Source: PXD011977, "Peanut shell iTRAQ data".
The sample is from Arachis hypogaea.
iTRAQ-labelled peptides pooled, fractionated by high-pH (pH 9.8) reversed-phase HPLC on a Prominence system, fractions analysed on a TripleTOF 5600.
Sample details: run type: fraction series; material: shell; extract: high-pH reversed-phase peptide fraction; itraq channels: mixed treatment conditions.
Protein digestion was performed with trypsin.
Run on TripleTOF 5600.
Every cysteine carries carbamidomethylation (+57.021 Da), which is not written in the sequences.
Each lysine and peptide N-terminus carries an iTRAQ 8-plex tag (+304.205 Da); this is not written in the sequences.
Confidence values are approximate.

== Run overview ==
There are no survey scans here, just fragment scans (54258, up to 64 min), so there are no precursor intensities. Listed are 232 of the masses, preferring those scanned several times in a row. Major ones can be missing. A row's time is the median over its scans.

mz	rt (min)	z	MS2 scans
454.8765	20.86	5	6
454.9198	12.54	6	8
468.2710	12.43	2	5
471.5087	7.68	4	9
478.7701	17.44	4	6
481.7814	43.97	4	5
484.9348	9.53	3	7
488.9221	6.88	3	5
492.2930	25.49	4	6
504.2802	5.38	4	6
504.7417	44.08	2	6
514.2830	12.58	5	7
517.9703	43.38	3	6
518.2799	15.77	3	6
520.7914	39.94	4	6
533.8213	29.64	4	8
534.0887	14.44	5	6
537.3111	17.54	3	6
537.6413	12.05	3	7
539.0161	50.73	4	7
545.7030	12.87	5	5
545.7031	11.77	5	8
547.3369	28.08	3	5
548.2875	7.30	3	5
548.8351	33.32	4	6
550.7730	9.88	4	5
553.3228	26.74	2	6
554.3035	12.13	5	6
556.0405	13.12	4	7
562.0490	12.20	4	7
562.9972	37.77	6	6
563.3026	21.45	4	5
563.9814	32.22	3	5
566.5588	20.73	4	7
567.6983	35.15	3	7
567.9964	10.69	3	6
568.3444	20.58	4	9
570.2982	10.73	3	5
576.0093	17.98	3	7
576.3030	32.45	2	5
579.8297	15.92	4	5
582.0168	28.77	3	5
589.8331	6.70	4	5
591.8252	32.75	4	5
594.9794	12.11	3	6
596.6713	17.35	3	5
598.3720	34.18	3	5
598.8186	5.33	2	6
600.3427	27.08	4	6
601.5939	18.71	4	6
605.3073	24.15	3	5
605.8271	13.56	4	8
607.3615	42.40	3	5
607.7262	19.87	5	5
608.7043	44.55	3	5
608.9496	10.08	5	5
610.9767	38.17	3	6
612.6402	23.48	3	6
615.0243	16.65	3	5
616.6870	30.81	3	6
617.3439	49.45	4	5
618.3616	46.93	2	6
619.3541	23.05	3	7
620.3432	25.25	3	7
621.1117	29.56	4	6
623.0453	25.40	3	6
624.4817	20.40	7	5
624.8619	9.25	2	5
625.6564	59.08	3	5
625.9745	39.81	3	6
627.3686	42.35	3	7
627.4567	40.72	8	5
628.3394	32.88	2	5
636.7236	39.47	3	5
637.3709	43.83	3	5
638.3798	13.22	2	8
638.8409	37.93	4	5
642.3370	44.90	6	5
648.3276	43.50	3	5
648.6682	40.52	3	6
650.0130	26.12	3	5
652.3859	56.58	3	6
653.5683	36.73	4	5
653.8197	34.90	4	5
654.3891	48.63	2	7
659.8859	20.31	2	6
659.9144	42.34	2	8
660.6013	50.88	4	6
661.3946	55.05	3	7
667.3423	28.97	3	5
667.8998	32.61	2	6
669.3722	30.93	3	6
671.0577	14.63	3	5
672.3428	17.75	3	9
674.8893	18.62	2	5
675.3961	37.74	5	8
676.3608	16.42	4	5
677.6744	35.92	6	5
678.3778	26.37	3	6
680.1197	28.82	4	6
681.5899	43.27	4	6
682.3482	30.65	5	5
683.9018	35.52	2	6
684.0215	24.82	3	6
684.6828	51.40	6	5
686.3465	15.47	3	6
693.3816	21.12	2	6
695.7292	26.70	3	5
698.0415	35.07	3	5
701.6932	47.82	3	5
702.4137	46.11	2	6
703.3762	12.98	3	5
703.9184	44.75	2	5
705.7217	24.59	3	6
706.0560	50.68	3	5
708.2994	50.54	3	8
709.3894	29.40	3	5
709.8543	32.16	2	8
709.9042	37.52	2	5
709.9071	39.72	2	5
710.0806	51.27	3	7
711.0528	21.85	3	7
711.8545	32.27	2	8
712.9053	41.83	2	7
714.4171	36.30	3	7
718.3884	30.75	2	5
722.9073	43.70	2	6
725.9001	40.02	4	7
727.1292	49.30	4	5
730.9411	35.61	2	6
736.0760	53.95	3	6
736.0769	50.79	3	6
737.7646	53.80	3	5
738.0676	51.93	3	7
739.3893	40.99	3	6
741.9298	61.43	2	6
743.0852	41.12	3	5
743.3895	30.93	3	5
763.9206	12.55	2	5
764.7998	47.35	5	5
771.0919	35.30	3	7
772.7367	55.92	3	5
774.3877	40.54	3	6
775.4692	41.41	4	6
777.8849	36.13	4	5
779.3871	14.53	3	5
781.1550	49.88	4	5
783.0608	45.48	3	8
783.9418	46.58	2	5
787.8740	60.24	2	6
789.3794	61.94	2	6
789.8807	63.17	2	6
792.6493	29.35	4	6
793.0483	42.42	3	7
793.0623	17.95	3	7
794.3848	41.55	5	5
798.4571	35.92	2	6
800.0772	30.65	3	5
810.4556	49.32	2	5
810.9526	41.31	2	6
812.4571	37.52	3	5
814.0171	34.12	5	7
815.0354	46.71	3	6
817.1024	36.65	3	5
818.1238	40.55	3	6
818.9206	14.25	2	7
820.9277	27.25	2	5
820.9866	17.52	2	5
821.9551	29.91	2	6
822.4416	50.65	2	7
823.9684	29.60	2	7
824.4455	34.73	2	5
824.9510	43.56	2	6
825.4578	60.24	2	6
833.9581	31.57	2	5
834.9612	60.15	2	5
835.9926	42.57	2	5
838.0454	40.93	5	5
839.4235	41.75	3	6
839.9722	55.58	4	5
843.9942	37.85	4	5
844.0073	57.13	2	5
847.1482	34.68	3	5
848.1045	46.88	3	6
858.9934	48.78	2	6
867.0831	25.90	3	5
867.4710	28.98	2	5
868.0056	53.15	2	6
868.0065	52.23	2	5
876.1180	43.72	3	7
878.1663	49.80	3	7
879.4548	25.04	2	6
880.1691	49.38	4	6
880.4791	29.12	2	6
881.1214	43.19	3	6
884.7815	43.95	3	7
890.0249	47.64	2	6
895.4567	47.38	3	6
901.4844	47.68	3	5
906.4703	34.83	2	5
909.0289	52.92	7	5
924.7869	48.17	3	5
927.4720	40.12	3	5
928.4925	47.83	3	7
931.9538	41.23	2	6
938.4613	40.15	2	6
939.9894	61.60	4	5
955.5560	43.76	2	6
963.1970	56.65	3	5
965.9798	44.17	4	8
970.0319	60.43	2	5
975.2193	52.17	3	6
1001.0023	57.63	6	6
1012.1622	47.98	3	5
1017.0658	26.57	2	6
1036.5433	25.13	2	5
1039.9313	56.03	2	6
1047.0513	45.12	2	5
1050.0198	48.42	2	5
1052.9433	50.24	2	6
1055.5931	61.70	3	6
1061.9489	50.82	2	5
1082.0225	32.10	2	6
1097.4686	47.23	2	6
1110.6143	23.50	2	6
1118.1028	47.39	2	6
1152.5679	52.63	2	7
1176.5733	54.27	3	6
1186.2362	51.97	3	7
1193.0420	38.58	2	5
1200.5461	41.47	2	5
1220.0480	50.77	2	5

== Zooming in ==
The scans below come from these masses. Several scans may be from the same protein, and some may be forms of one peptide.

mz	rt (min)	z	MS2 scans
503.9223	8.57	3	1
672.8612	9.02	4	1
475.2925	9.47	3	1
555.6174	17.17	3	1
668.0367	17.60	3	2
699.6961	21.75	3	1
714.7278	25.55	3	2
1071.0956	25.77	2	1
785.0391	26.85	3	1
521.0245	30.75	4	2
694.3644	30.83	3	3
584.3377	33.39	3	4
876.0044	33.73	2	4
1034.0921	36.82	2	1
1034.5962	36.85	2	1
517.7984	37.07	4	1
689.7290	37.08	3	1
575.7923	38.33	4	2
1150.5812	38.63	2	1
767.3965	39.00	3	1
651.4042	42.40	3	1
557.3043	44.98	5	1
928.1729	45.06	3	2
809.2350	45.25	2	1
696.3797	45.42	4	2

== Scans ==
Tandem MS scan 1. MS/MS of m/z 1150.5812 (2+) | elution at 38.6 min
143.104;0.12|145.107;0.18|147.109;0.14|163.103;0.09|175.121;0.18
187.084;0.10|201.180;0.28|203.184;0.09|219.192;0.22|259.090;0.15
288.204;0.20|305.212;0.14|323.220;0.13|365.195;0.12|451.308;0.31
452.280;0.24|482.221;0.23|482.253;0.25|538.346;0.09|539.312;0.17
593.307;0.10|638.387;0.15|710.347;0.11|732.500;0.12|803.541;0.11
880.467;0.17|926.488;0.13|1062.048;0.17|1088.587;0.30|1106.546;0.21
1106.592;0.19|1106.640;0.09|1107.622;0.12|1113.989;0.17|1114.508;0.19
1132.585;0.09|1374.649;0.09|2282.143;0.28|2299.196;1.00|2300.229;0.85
Identified fragments:
* 175.121 = y1 +R
* 710.347 = y6
* 880.467 = y8 +GI
* 1374.649 = y12
* 452.280 = b1 +F
* 539.312 = b2 +S
* 638.387 = b3 +V
* 926.488 = b7
* 305.212 = whole tag
Leading candidate: FSVGSGSPYAYGILDSGYR, very likely, 90%

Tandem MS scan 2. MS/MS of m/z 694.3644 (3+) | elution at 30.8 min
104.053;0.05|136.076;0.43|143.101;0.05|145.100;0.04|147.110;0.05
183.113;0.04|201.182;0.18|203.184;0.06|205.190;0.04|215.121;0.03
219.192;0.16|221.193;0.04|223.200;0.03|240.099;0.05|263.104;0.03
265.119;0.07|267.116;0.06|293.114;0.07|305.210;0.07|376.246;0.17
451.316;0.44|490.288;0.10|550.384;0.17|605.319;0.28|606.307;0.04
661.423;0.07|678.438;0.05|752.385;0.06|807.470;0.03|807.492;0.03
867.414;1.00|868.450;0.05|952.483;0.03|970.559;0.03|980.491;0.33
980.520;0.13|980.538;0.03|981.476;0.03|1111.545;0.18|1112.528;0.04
Identified fragments:
* 451.316 = y1 +K
* 550.384 = y2 +V
* 678.438 = y3 +Q
* 807.492 = y4 +E
* 970.559 = y5 +Y
* 376.246 = b1 +A
* 490.288 = b2 +N
* 605.319 = b3 +D
* 752.385 = b4 +F
* 867.414 = b5 +D
* 980.491 = b6 +L
* 1111.545 = b7 +M
* 661.423 = y3-NH3
* 263.104 = internal DF
* 265.119 = internal YE-CO
* 293.114 = internal YE
* 104.053 = M immonium
* 136.076 = Y immonium
* 305.210 = whole tag
Leading candidate: ANDFDLMYEQVK, near certain, 99%

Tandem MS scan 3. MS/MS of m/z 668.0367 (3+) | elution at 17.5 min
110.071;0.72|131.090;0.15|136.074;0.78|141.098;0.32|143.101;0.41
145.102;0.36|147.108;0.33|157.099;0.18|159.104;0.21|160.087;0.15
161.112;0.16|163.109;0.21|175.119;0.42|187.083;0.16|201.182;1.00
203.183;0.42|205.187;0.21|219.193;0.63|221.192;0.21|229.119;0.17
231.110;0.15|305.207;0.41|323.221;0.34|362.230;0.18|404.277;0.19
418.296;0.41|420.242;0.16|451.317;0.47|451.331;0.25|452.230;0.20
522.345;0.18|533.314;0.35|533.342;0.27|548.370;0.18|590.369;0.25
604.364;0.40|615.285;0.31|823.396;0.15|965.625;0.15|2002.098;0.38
Identified fragments:
* 175.119 = y1 +R
* 452.230 = y3 +YN
* 823.396 = y6 +LEE
* 965.625 = b3 +KID
* 590.369 = b5^2+ +VD
* 2002.098 = p
* 136.074 = Y immonium
Leading candidate: KIDVDLEEYNR, very likely, 90%

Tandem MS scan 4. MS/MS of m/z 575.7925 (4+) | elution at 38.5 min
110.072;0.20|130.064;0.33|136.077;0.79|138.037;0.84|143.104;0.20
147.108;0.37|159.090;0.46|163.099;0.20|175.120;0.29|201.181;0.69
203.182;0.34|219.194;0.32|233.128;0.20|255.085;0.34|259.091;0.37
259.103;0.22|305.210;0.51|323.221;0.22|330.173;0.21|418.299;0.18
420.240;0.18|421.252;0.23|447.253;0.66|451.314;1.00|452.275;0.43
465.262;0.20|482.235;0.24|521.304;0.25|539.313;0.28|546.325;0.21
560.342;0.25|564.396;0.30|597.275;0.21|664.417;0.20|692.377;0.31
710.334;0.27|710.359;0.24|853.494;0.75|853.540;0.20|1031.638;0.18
The same neutral mass as scan 1, in a different charge state and at about the same time. The peaks in common include scan 1's b1, b2, y1 and y6.
Identified fragments:
* 175.120 = y1 +R
* 482.235 = y4 +SGY
* 710.359 = y6 +LD
* 452.275 = b1 +F
* 539.313 = b2 +S
* 521.304 = b2-H2O
* 136.077 = Y immonium
* 305.210 = whole tag
Leading candidate: FSVGSGSPYAYGILDSGYR, very likely, 90%

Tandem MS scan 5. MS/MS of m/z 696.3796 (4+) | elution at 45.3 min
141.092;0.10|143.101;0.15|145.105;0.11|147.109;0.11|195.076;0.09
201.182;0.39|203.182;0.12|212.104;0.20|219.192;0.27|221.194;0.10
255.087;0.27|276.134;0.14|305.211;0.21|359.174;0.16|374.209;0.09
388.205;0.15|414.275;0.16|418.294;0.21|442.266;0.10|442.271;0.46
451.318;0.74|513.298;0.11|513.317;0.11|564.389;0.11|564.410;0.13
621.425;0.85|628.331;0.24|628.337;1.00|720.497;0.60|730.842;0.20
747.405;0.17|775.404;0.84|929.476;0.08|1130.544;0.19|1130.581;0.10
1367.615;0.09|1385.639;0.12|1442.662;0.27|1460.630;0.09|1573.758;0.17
Identified fragments:
* 451.318 = y1 +K
* 564.410 = y2 +L
* 621.425 = y3 +G
* 720.497 = y4 +V
* 442.271 = b1 +H
* 513.317 = b2 +A
* 628.337 = b3 +D
* 775.404 = b4 +F
* 388.205 = b4^2+
* 929.476 = b6 +PG
* 1130.544 = b8 +SN
* 730.842 = b12^2+
* 1573.758 = b13 +L
* 1385.639 = b11-H2O
* 1442.662 = b12-H2O
* 414.275 = a1
* 747.405 = a4
* 276.134 = internal FQ
* 442.266 = internal QTIV
* 305.211 = whole tag
Leading candidate: HADFPGSNN[Deamidated]GTGLFQTIVGLK, very likely, 85%; else HADFPGSN[Deamidated]NGTGLFQTIVGLK, long shot, 5%

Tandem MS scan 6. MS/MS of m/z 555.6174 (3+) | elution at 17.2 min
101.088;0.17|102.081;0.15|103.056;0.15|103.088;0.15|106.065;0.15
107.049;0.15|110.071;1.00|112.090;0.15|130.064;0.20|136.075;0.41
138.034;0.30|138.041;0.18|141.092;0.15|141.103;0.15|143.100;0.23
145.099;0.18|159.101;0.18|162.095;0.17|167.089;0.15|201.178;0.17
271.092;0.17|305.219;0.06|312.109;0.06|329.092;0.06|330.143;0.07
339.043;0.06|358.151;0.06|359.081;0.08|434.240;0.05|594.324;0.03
Identified fragments: none
Leading candidate: unknown

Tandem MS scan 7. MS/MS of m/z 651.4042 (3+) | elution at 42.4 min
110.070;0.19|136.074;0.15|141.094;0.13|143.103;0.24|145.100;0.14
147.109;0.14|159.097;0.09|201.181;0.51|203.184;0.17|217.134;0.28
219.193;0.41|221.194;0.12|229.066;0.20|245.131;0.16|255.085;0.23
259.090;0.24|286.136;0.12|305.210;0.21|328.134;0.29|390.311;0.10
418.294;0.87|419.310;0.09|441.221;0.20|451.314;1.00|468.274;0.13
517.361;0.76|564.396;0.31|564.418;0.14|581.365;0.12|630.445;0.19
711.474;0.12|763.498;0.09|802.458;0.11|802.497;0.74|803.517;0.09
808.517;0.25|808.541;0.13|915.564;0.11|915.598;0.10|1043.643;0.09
Identified fragments:
* 451.314 = y1 +K
* 564.396 = y2 +I
* 711.474 = y3 +F
* 808.517 = y4 +P
* 418.294 = b1 +L
* 517.361 = b2 +V
* 630.445 = b3 +I
* 802.497 = b5 +GD
* 915.564 = b6 +L
* 1043.643 = b7 +Q
* 286.136 = internal IGD
* 305.210 = whole tag
Leading candidate: LVIGDLQTPFIK, toss-up, 50%; else LVIGDIQTPFIK, toss-up, 50%

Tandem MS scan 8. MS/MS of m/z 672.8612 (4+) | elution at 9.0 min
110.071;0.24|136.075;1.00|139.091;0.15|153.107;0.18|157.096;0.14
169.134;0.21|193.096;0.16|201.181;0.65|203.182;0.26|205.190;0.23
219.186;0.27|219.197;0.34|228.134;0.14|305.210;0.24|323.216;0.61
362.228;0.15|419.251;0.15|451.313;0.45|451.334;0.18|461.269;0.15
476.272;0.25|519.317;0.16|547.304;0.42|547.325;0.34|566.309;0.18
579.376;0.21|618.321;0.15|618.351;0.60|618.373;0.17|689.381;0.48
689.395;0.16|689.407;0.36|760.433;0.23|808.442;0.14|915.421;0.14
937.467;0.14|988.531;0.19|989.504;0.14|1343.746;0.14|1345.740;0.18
Identified fragments:
* 451.313 = y1 +K
* 579.376 = y3 +GA
* 808.442 = y5 +NN[Deamidated]
* 362.228 = b1 +G
* 419.251 = b2 +G
* 476.272 = b3 +G
* 547.304 = b4 +A
* 618.351 = b5 +A
* 689.395 = b6 +A
* 760.433 = b7 +A
* 519.317 = a4
* 305.210 = whole tag
Leading candidate: GGGAAAAGGGGPVAVQVQGNNN[Deamidated]GAK, likely, 70%; else GGGAAAAGGGGPVAVQVQGNN[Deamidated]NGAK, long shot, 10%

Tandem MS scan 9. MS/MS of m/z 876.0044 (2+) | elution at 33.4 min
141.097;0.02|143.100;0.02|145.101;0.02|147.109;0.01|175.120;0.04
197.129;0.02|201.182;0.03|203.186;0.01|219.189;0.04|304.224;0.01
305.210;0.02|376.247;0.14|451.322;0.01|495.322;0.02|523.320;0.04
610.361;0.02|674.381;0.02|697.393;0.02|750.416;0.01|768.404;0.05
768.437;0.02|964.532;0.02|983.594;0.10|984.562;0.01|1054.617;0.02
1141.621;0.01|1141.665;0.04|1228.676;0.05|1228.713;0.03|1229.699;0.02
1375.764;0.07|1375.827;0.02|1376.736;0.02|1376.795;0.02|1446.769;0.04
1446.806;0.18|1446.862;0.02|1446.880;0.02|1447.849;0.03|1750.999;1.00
Identified fragments:
* 175.120 = y1 +R
* 674.381 = y6
* 983.594 = y9 +PVI
* 1054.617 = y10 +A
* 1141.665 = y11 +S
* 1228.676 = y12 +S
* 1375.764 = y13 +F
* 376.247 = b1 +A
* 523.320 = b2 +F
* 610.361 = b3 +S
* 697.393 = b4 +S
* 964.532 = b7 +APV
* 1447.849 = b12
* 750.416 = b5-H2O
* 495.322 = a2
* 1750.999 = p
Leading candidate: AFSSAPVISLAVER, near certain, 99%

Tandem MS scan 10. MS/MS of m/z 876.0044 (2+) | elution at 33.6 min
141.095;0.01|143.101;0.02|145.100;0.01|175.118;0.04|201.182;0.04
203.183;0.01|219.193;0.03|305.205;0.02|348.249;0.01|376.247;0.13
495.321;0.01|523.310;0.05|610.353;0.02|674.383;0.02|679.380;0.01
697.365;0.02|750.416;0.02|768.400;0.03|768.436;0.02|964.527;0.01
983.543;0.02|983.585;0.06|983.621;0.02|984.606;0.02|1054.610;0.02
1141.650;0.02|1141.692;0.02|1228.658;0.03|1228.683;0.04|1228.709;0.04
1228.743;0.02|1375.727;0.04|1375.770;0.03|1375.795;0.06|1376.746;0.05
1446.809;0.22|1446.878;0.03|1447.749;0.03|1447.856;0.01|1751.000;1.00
The same precursor as scan 9 and at about the same time. The peaks in common include scan 9's b12, y1, y6, y9, y10, y11, y12 and y13.
Identified fragments:
* 175.118 = y1 +R
* 674.383 = y6
* 983.585 = y9 +PVI
* 1054.610 = y10 +A
* 1141.650 = y11 +S
* 1228.683 = y12 +S
* 1375.770 = y13 +F
* 376.247 = b1 +A
* 523.310 = b2 +F
* 610.353 = b3 +S
* 697.365 = b4 +S
* 768.400 = b5 +A
* 964.527 = b7 +PV
* 1447.856 = b12
* 679.380 = b4-H2O
* 750.416 = b5-H2O
* 348.249 = a1
* 495.321 = a2
* 1751.000 = p
Leading candidate: AFSSAPVISLAVER, near certain, 99%

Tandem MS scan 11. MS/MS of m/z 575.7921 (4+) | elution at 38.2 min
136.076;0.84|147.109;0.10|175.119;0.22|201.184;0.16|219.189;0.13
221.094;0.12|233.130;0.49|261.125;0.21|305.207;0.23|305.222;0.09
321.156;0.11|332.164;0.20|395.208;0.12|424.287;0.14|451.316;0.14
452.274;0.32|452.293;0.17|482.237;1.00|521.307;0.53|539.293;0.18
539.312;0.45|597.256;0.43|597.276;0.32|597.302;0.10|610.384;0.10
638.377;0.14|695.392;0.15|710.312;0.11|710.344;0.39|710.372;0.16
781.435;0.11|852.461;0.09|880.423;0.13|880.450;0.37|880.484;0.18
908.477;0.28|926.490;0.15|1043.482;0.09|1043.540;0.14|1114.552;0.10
The same precursor as scan 4 and at about the same time. The peaks in common include that scan's b1, b2, y1, y4 and y6.
Identified fragments:
* 175.119 = y1 +R
* 395.208 = y3 +GY
* 482.237 = y4 +S
* 597.256 = y5 +D
* 710.344 = y6 +L
* 880.450 = y8 +GI
* 1114.552 = y10 +AY
* 452.274 = b1 +F
* 539.312 = b2 +S
* 638.377 = b3 +V
* 695.392 = b4 +G
* 926.490 = b7 +SGS
* 321.156 = y2-NH3
* 521.307 = b2-H2O
* 908.477 = b7-H2O
* 424.287 = a1
* 610.384 = a3
* 221.094 = internal YG
* 136.076 = Y immonium
Leading candidate: FSVGSGSPYAYGILDSGYR, near certain, 99%

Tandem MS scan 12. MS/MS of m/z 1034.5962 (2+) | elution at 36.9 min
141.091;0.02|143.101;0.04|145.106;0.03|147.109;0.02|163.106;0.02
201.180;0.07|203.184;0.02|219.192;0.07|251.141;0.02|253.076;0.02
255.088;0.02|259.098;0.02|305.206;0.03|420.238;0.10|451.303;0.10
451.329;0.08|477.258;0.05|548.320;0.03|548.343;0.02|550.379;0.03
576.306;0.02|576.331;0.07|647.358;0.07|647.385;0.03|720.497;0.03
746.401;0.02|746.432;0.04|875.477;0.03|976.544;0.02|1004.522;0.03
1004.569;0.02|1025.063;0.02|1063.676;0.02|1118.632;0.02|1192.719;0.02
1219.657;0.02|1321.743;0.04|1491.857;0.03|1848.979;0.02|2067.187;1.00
Identified fragments:
* 550.379 = y2 +VK
* 720.497 = y4 +GL
* 1063.676 = y7 +LTE
* 1192.719 = y8 +E
* 1321.743 = y9 +E
* 1491.857 = y11 +AV
* 420.238 = b1 +D
* 477.258 = b2 +G
* 576.331 = b3 +V
* 647.358 = b4 +A
* 746.432 = b5 +V
* 875.477 = b6 +E
* 1004.522 = b7 +E
* 548.343 = a3
* 2067.187 = p
Leading candidate: DGVAVEELTEGLVK as its M+1 isotope, near certain, 99%

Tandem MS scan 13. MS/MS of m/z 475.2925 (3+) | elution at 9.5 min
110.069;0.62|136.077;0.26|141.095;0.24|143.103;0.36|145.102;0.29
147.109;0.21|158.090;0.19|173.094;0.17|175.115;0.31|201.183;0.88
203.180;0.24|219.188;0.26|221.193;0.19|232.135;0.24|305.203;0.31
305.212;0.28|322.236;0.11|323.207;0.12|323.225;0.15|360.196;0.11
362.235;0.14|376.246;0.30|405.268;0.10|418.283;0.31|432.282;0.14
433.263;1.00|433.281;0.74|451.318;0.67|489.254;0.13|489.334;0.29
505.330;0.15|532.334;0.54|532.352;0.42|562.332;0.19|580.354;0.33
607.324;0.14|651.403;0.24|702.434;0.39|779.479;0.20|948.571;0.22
Identified fragments:
* 451.318 = y1 +K
* 580.354 = y2 +E
* 651.403 = y3 +A
* 433.263 = b1 +Q
* 532.334 = b2 +V
* 702.434 = b4 +LG
* 405.268 = a1
* 305.212 = whole tag
Leading candidate: QVLGAAEK, very likely, 85%

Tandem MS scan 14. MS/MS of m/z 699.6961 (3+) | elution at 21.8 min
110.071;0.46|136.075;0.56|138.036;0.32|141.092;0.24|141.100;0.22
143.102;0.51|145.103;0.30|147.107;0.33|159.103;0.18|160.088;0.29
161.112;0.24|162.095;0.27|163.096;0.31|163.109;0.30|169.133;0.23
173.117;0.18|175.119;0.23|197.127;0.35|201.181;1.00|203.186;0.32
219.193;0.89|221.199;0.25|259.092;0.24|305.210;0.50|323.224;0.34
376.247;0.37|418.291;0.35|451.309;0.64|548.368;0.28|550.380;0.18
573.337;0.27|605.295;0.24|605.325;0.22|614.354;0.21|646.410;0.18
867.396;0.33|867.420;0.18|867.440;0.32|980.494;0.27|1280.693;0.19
Against scan 2, the neutral mass is about 16.00 Da heavier. Shared peaks include that scan's b1, b3, b5, b6, y1 and y2.
Identified fragments:
* 451.309 = y1 +K
* 550.380 = y2 +V
* 376.247 = b1 +A
* 605.325 = b3 +ND
* 867.420 = b5 +FD
* 980.494 = b6 +L
* 136.075 = Y immonium
* 305.210 = whole tag
Leading candidate: ANDFDLM[Oxidation]YEQVK, near certain, 99%

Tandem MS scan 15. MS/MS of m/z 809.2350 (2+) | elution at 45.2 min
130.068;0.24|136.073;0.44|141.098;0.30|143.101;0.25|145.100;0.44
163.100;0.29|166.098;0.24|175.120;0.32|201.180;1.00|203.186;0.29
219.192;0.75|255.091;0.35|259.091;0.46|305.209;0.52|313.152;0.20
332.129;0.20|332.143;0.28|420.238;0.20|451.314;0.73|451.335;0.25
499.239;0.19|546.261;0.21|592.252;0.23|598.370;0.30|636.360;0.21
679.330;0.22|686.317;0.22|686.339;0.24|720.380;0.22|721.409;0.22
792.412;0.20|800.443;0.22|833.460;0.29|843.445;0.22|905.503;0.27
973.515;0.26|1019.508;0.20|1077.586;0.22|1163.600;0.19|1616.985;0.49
Identified fragments: none
Leading candidate: no reliable match

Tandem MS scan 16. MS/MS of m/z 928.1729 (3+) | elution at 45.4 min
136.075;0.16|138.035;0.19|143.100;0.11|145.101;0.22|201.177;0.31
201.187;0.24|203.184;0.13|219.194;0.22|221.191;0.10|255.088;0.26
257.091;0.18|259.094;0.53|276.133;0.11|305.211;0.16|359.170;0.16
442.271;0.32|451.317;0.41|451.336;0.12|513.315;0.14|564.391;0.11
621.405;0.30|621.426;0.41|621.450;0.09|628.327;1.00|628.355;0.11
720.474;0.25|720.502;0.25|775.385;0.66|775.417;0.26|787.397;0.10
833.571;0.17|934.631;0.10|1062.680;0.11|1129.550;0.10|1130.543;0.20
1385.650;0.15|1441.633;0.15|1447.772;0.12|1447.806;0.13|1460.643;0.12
Same neutral mass as scan 5, at another charge and at about the same time. The peaks in common include that scan's b1, b2, b3, b4, b8, y1, y3 and y4.
Identified fragments:
* 451.317 = y1 +K
* 564.391 = y2 +L
* 621.426 = y3 +G
* 720.502 = y4 +V
* 833.571 = y5 +I
* 934.631 = y6 +T
* 1062.680 = y7 +Q
* 442.271 = b1 +H
* 513.315 = b2 +A
* 628.327 = b3 +D
* 775.417 = b4 +F
* 1130.543 = b8
* 1460.643 = b12
* 787.397 = b13^2+ +L
* 1385.650 = b11-H2O
* 276.133 = internal FQ
* 305.211 = whole tag
Leading candidate: HADFPGSNN[Deamidated]GTGLFQTIVGLK, toss-up, 60%; else HADFPGSNNGTGLFQTIVGLK as its M+1 isotope, long shot, 25%

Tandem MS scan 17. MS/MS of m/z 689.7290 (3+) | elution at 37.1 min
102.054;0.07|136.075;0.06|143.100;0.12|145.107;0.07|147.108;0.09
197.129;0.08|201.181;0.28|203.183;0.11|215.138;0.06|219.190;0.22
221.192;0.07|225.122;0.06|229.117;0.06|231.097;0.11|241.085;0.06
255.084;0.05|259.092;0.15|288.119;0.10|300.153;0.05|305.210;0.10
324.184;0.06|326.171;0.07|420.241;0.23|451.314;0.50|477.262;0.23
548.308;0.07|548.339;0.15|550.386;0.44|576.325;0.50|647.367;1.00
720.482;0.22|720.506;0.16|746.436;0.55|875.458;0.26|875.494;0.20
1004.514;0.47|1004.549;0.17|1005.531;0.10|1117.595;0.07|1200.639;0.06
Identified fragments:
* 451.314 = y1 +K
* 550.386 = y2 +V
* 720.482 = y4 +GL
* 420.241 = b1 +D
* 477.262 = b2 +G
* 576.325 = b3 +V
* 647.367 = b4 +A
* 746.436 = b5 +V
* 875.494 = b6 +E
* 1004.514 = b7 +E
* 1117.595 = b8 +L
* 1200.639 = b9-H2O
* 548.339 = a3
* 197.129 = internal LT-H2O
* 215.138 = internal LT
* 229.117 = internal VE
* 231.097 = internal TE
* 259.092 = internal EE
* 288.119 = internal TEG
* 300.153 = internal AVE
* 102.054 = E immonium
* 305.210 = whole tag
Leading candidate: DGVAVEELTEGLVK, near certain, 99%

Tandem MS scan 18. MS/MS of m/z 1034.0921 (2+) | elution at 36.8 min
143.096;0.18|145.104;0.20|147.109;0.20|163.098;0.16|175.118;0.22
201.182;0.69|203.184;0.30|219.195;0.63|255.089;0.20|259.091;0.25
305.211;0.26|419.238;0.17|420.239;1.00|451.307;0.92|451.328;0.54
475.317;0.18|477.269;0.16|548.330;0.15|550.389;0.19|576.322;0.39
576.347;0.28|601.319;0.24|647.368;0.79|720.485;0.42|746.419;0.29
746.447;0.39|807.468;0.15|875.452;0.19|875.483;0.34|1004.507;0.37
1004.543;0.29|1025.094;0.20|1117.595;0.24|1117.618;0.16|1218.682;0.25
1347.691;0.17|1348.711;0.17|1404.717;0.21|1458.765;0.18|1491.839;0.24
Same neutral mass as scan 17, in a different charge state and at about the same time. The peaks in common include that scan's b3, b4, b5, b6, b7, b8, y2 and y4.
Identified fragments:
* 550.389 = y2 +VK
* 720.485 = y4 +GL
* 1491.839 = y11
* 746.419 = y11^2+
* 420.239 = b1 +D
* 477.269 = b2 +G
* 576.322 = b3 +V
* 647.368 = b4 +A
* 746.447 = b5 +V
* 875.483 = b6 +E
* 1004.507 = b7 +E
* 1117.595 = b8 +L
* 1347.691 = b10 +TE
* 1404.717 = b11 +G
* 548.330 = a3
* 1025.094 = p-H2O^2+
* 259.091 = internal EE
* 305.211 = whole tag
Leading candidate: DGVAVEELTEGLVK, near certain, 99%

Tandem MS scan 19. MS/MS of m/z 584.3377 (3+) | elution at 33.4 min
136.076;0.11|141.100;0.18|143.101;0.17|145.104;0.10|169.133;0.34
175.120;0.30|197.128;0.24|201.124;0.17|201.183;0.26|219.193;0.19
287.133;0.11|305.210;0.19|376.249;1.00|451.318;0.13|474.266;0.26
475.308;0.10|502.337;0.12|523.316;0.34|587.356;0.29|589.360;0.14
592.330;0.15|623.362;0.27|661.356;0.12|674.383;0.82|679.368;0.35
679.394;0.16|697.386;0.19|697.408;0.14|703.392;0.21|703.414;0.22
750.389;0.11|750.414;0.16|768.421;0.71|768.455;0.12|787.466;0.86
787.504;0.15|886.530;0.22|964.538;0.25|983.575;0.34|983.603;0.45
Same neutral mass as scan 9, at another charge and at about the same time. Shared peaks include scan 9's b1, b2, b4, b7, y1, y6 and y9.
Identified fragments:
* 175.120 = y1 +R
* 474.266 = y4 +AVE
* 587.356 = y5 +L
* 674.383 = y6 +S
* 787.466 = y7 +I
* 886.530 = y8 +V
* 983.575 = y9 +P
* 376.249 = b1 +A
* 523.316 = b2 +F
* 697.386 = b4 +SS
* 768.421 = b5 +A
* 964.538 = b7 +PV
* 287.133 = y2-NH3
* 592.330 = b3-H2O
* 679.368 = b4-H2O
* 750.414 = b5-H2O
* 169.133 = internal PV-CO
* 197.128 = internal PV
* 201.124 = internal IS
* 305.210 = whole tag
Leading candidate: AFSSAPVISLAVER, near certain, 99%

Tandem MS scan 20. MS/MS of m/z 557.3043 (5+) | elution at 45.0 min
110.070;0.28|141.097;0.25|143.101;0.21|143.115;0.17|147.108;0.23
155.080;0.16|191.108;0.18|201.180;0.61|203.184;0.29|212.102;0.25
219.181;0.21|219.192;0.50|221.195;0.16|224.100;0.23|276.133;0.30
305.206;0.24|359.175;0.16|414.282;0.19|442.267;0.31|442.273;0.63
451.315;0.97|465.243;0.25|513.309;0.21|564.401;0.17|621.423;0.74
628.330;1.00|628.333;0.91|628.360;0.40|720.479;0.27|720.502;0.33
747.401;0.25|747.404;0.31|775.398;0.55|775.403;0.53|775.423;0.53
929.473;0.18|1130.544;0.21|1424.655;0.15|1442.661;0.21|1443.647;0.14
The same neutral mass as scan 5, in a different charge state and at about the same time. Shared peaks include scan 5's b3, b4, b6, b8, y1, y2, y3 and y4.
Identified fragments:
* 451.315 = y1 +K
* 564.401 = y2 +L
* 621.423 = y3 +G
* 720.502 = y4 +V
* 442.273 = b1 +H
* 513.309 = b2 +A
* 628.333 = b3 +D
* 775.403 = b4 +F
* 929.473 = b6 +PG
* 465.243 = b6^2+
* 1130.544 = b8 +SN
* 1442.661 = b12-H2O
* 1443.647 = b12-NH3
* 414.282 = a1
* 747.404 = a4
* 155.080 = internal PG
* 276.133 = internal FQ
* 442.267 = internal QTIV
* 110.070 = H immonium
Leading candidate: HADFPGSNN[Deamidated]GTGLFQTIVGLK, likely, 80%; else HADFPGSN[Deamidated]NGTGLFQTIVGLK, long shot, 5%

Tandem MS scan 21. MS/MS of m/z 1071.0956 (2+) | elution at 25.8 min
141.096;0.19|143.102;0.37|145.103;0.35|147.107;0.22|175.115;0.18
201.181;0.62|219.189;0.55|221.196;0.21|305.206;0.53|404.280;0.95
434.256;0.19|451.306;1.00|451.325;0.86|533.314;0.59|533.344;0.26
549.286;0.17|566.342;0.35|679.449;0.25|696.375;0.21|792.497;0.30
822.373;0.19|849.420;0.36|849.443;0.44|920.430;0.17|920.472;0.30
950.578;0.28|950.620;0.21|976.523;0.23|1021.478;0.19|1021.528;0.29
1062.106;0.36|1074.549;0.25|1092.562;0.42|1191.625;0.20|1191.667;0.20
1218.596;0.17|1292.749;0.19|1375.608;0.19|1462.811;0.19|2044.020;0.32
Identified fragments:
* 451.325 = y1 +K
* 566.342 = y2 +D
* 950.578 = y6
* 1292.749 = y10
* 404.280 = b1 +V
* 533.314 = b2 +E
* 849.420 = b5 +SND
* 920.472 = b6 +A
* 1021.528 = b7 +T
* 1092.562 = b8 +A
* 1191.625 = b9 +V
* 1074.549 = b8-H2O
* 1062.106 = p-H2O^2+
Leading candidate: VESNDATAVSAIIDK, near certain, 99%

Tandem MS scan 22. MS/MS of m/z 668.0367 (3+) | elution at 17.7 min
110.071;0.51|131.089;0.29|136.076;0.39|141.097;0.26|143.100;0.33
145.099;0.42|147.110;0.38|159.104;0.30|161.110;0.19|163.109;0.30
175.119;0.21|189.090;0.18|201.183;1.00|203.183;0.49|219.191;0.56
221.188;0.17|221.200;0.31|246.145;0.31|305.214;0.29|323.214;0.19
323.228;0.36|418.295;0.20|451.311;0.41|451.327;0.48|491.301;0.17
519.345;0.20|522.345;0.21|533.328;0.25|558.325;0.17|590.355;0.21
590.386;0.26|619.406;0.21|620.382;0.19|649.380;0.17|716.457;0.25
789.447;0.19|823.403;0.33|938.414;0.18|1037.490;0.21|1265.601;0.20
The same precursor as scan 3 and at about the same time. Shared peaks include that scan's b5^2+, y1 and y6.
Identified fragments:
* 175.119 = y1 +R
* 823.403 = y6
* 938.414 = y7 +D
* 1037.490 = y8 +V
* 1265.601 = y10 +ID
* 590.355 = b5^2+
* 136.076 = Y immonium
* 305.214 = whole tag
Leading candidate: KIDVDLEEYNR, very likely, 90%

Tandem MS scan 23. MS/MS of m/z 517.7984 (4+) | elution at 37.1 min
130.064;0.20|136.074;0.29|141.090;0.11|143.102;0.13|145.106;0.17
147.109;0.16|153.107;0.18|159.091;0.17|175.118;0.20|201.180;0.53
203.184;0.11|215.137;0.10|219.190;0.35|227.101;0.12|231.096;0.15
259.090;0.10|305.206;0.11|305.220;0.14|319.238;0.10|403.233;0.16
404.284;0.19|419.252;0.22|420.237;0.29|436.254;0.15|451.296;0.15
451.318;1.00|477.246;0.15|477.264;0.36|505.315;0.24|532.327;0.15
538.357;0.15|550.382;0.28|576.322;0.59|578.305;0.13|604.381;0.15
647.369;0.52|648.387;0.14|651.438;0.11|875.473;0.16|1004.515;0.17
Identified fragments:
* 451.318 = y1 +K
* 550.382 = y2 +V
* 532.327 = y7^2+
* 420.237 = b1 +D
* 477.264 = b2 +G
* 576.322 = b3 +V
* 647.369 = b4 +A
* 875.473 = b6 +VE
* 1004.515 = b7 +E
Leading candidate: DGVAVEELTEGLVK as its M+1 isotope, near certain, 99%

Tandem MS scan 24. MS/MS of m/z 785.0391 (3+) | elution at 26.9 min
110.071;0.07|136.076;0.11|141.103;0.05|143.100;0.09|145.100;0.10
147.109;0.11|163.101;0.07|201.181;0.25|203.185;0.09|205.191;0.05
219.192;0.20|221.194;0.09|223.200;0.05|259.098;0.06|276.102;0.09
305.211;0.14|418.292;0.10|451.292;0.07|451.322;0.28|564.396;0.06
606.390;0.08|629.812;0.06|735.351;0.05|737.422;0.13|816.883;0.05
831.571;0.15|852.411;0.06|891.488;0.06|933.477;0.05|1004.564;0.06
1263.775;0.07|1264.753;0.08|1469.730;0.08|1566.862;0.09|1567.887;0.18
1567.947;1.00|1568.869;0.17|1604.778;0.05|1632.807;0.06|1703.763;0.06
Identified fragments:
* 276.102 = y2 +CP
* 629.812 = b9^2+
* 1469.730 = b11 +PN
* 735.351 = b11^2+
* 1632.807 = b12 +Y
* 816.883 = b12^2+
* 852.411 = b13^2+ +A
* 1604.778 = a12
* 136.076 = Y immonium
* 305.211 = whole tag
Leading candidate: RGTFTCSGSPNYAINFCP, very likely, 90%

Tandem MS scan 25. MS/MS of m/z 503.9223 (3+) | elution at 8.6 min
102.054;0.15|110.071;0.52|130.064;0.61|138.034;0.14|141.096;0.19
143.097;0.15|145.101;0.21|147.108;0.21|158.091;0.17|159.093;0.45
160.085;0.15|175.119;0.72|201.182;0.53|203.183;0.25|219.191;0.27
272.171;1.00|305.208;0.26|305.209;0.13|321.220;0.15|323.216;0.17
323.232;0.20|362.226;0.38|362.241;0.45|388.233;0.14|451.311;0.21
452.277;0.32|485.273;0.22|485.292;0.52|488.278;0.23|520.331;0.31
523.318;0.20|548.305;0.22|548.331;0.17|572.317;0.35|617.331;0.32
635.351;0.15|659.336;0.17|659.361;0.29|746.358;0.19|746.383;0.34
Identified fragments:
* 175.119 = y1 +R
* 388.233 = y3 +NV
* 485.292 = y4 +P
* 572.317 = y5 +S
* 659.336 = y6 +S
* 746.383 = y7 +S
* 548.305 = b2 +GW
* 635.351 = b3 +S
* 158.091 = y1-NH3
* 617.331 = b3-H2O
* 159.093 = W immonium
Leading candidate: GWSESSSPNVR, near certain, 99%

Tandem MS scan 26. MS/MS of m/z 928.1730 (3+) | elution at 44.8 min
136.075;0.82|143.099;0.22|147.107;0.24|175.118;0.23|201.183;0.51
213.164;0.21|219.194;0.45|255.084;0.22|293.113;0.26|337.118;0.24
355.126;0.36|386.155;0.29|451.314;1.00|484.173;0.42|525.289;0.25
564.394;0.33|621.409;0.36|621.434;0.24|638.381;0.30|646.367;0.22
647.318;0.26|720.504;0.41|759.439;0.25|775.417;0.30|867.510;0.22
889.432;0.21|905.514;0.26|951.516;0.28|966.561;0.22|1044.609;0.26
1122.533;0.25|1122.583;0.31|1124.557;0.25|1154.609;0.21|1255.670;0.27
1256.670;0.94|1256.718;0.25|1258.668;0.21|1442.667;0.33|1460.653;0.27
Same neutral mass as scan 5, in a different charge state. Recurring here: that scan's b4, y1, y3 and y4.
Identified fragments:
* 451.314 = y1 +K
* 564.394 = y2 +L
* 621.434 = y3 +G
* 720.504 = y4 +V
* 775.417 = b4
* 1460.653 = b12
* 1442.667 = b12-H2O
Leading candidate: HADFPGSNN[Deamidated]GTGLFQTIVGLK, toss-up, 55%; else HADFPGSNNGTGLFQTIVGLK as its M+1 isotope, long shot, 15%; else HADFPGSN[Deamidated]NGTGLFQTIVGLK, long shot, 10%

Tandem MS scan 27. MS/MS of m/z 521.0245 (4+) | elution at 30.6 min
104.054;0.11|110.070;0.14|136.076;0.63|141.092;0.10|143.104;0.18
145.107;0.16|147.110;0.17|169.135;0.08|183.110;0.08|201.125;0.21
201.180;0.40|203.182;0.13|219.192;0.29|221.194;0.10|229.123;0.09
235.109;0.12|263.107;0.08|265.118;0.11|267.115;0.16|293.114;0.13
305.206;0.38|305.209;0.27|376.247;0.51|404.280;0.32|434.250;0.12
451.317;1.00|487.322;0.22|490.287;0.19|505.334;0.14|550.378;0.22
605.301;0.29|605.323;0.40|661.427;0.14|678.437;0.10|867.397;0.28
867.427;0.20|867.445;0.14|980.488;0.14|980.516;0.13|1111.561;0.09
Same neutral mass as scan 2, at another charge and at about the same time. Recurring here: that scan's b2, b3, b5, b6, b7, y1, y2 and y3.
Identified fragments:
* 451.317 = y1 +K
* 550.378 = y2 +V
* 678.437 = y3 +Q
* 376.247 = b1 +A
* 490.287 = b2 +N
* 605.323 = b3 +D
* 867.427 = b5 +FD
* 980.488 = b6 +L
* 1111.561 = b7 +M
* 661.427 = y3-NH3
* 265.118 = internal YE-CO
* 293.114 = internal YE
* 104.054 = M immonium
* 136.076 = Y immonium
* 305.209 = whole tag
Leading candidate: ANDFDLMYEQVK, near certain, 99%

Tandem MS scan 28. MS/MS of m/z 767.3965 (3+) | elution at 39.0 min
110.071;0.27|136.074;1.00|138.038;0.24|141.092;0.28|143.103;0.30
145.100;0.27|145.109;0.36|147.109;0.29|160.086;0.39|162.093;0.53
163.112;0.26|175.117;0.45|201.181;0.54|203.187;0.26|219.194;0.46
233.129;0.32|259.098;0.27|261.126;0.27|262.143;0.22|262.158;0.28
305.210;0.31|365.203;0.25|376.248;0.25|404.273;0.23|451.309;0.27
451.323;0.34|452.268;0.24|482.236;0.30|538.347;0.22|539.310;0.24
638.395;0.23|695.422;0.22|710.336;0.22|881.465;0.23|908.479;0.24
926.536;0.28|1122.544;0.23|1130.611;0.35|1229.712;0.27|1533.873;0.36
The same neutral mass as scan 1, at another charge and at about the same time. Shared peaks include scan 1's b2, y1 and y6.
Identified fragments:
* 175.117 = y1 +R
* 482.236 = y4 +SGY
* 710.336 = y6 +LD
* 539.310 = b2 +FS
* 908.479 = b7-H2O
* 136.074 = Y immonium
* 305.210 = whole tag
Leading candidate: FSVGSGSPYAYGILDSGYR, toss-up, 60%

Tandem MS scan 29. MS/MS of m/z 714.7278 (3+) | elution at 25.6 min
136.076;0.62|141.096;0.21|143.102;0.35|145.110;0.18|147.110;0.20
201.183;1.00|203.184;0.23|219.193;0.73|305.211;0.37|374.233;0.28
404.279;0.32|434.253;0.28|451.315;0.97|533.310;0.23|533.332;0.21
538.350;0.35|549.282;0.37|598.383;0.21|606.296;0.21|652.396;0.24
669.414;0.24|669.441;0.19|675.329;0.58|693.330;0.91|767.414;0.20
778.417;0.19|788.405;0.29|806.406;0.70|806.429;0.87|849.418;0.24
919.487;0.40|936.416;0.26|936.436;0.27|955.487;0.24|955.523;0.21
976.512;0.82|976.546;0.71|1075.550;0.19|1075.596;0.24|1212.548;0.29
Identified fragments:
* 451.315 = y1 +K
* 538.350 = y2 +S
* 652.396 = y3 +N
* 767.414 = y4 +D
* 955.487 = y6 +ST
* 675.329 = b4-NH3
* 788.405 = b5-NH3
* 305.211 = whole tag
Leading candidate: QDGSLIGVLSTDNSK, long shot, 30%; else VESNDATAVSAIIDK as its M+1 isotope, long shot, 15%

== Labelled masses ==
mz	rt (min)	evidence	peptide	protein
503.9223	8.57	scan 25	GWSESSSPNVR	Coatomer subunit alpha (A0A444Y5A9)
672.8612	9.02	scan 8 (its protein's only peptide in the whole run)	GGGAAAAGGGGPVAVQVQGNNN[Deamidated]GAK (site uncertain)	HMA domain-containing protein (A0A445AXB9) (rests on one peptide)
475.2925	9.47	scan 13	QVLGAAEK	Coatomer subunit alpha (A0A444Y5A9)
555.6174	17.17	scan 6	not assigned	-
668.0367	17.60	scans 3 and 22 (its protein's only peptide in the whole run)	KIDVDLEEYNR	Pre-mRNA-splicing factor SYF2 (A0A445BE83) (rests on one peptide)
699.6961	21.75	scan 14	ANDFDLM[Oxidation]YEQVK	Phosphoribulokinase (A0A444WVJ5)
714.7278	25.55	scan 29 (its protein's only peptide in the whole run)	QDGSLIGVLSTDNSK (only a guess)	Carbamoyl phosphate synthase small chain, chloroplastic (A0A445B5D2), if the peptide is right (rests on one peptide)
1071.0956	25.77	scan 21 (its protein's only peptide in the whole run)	VESNDATAVSAIIDK	3-hydroxyisobutyryl-CoA hydrolase (A0A6B9V634) (rests on one peptide)
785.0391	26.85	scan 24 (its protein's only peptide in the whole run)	RGTFTCSGSPNYAINFCP	Thaumatin-like protein (A0A445E6Y1) (rests on one peptide)
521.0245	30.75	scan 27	ANDFDLMYEQVK	Phosphoribulokinase (A0A444WVJ5)
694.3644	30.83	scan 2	ANDFDLMYEQVK	Phosphoribulokinase (A0A444WVJ5)
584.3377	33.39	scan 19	AFSSAPVISLAVER	Coatomer subunit alpha (A0A444Y5A9)
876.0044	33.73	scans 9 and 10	AFSSAPVISLAVER	Coatomer subunit alpha (A0A444Y5A9)
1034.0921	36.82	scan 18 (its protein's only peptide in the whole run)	DGVAVEELTEGLVK	Stress-response A/B barrel domain-containing protein (A0A445E527) (rests on one peptide)
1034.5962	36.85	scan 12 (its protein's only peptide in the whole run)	DGVAVEELTEGLVK as its M+1 isotope	Stress-response A/B barrel domain-containing protein (A0A445E527) (rests on one peptide)
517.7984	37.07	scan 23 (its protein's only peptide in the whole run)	DGVAVEELTEGLVK as its M+1 isotope	Stress-response A/B barrel domain-containing protein (A0A445E527) (rests on one peptide)
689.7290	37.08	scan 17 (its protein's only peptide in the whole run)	DGVAVEELTEGLVK	Stress-response A/B barrel domain-containing protein (A0A445E527) (rests on one peptide)
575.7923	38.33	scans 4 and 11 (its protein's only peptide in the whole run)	FSVGSGSPYAYGILDSGYR	Proteasome subunit beta (A0A444X199) (rests on one peptide)
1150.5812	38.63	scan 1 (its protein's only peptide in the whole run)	FSVGSGSPYAYGILDSGYR	Proteasome subunit beta (A0A444X199) (rests on one peptide)
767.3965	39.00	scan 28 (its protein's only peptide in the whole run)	FSVGSGSPYAYGILDSGYR (uncertain)	Proteasome subunit beta (A0A444X199), if the peptide is right (rests on one peptide)
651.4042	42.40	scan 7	LVIGDLQTPFIK (I or L uncertain)	Coatomer subunit alpha (A0A444Y5A9)
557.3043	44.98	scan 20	HADFPGSNN[Deamidated]GTGLFQTIVGLK (site uncertain)	Phosphoribulokinase (A0A444WVJ5)
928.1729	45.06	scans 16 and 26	HADFPGSNN[Deamidated]GTGLFQTIVGLK (uncertain)	Phosphoribulokinase (A0A444WVJ5)
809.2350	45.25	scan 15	not assigned	-
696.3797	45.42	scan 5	HADFPGSNN[Deamidated]GTGLFQTIVGLK (site uncertain)	Phosphoribulokinase (A0A444WVJ5)

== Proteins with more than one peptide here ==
- Scans 2, 5, 14, 16, 20, 26 and 27: 2 peptides of Phosphoribulokinase (Ahy_Scaffold1g107368, A0A444WVJ5). These scans cover residues 139-150 and 369-389 of its 411 residues.
- Scans 7, 9, 10, 13, 19 and 25: 4 peptides of Coatomer subunit alpha (Ahy_B08g093106, A0A444Y5A9). These scans cover residues 484-495, 968-992 and 1138-1145 of its 1219 residues.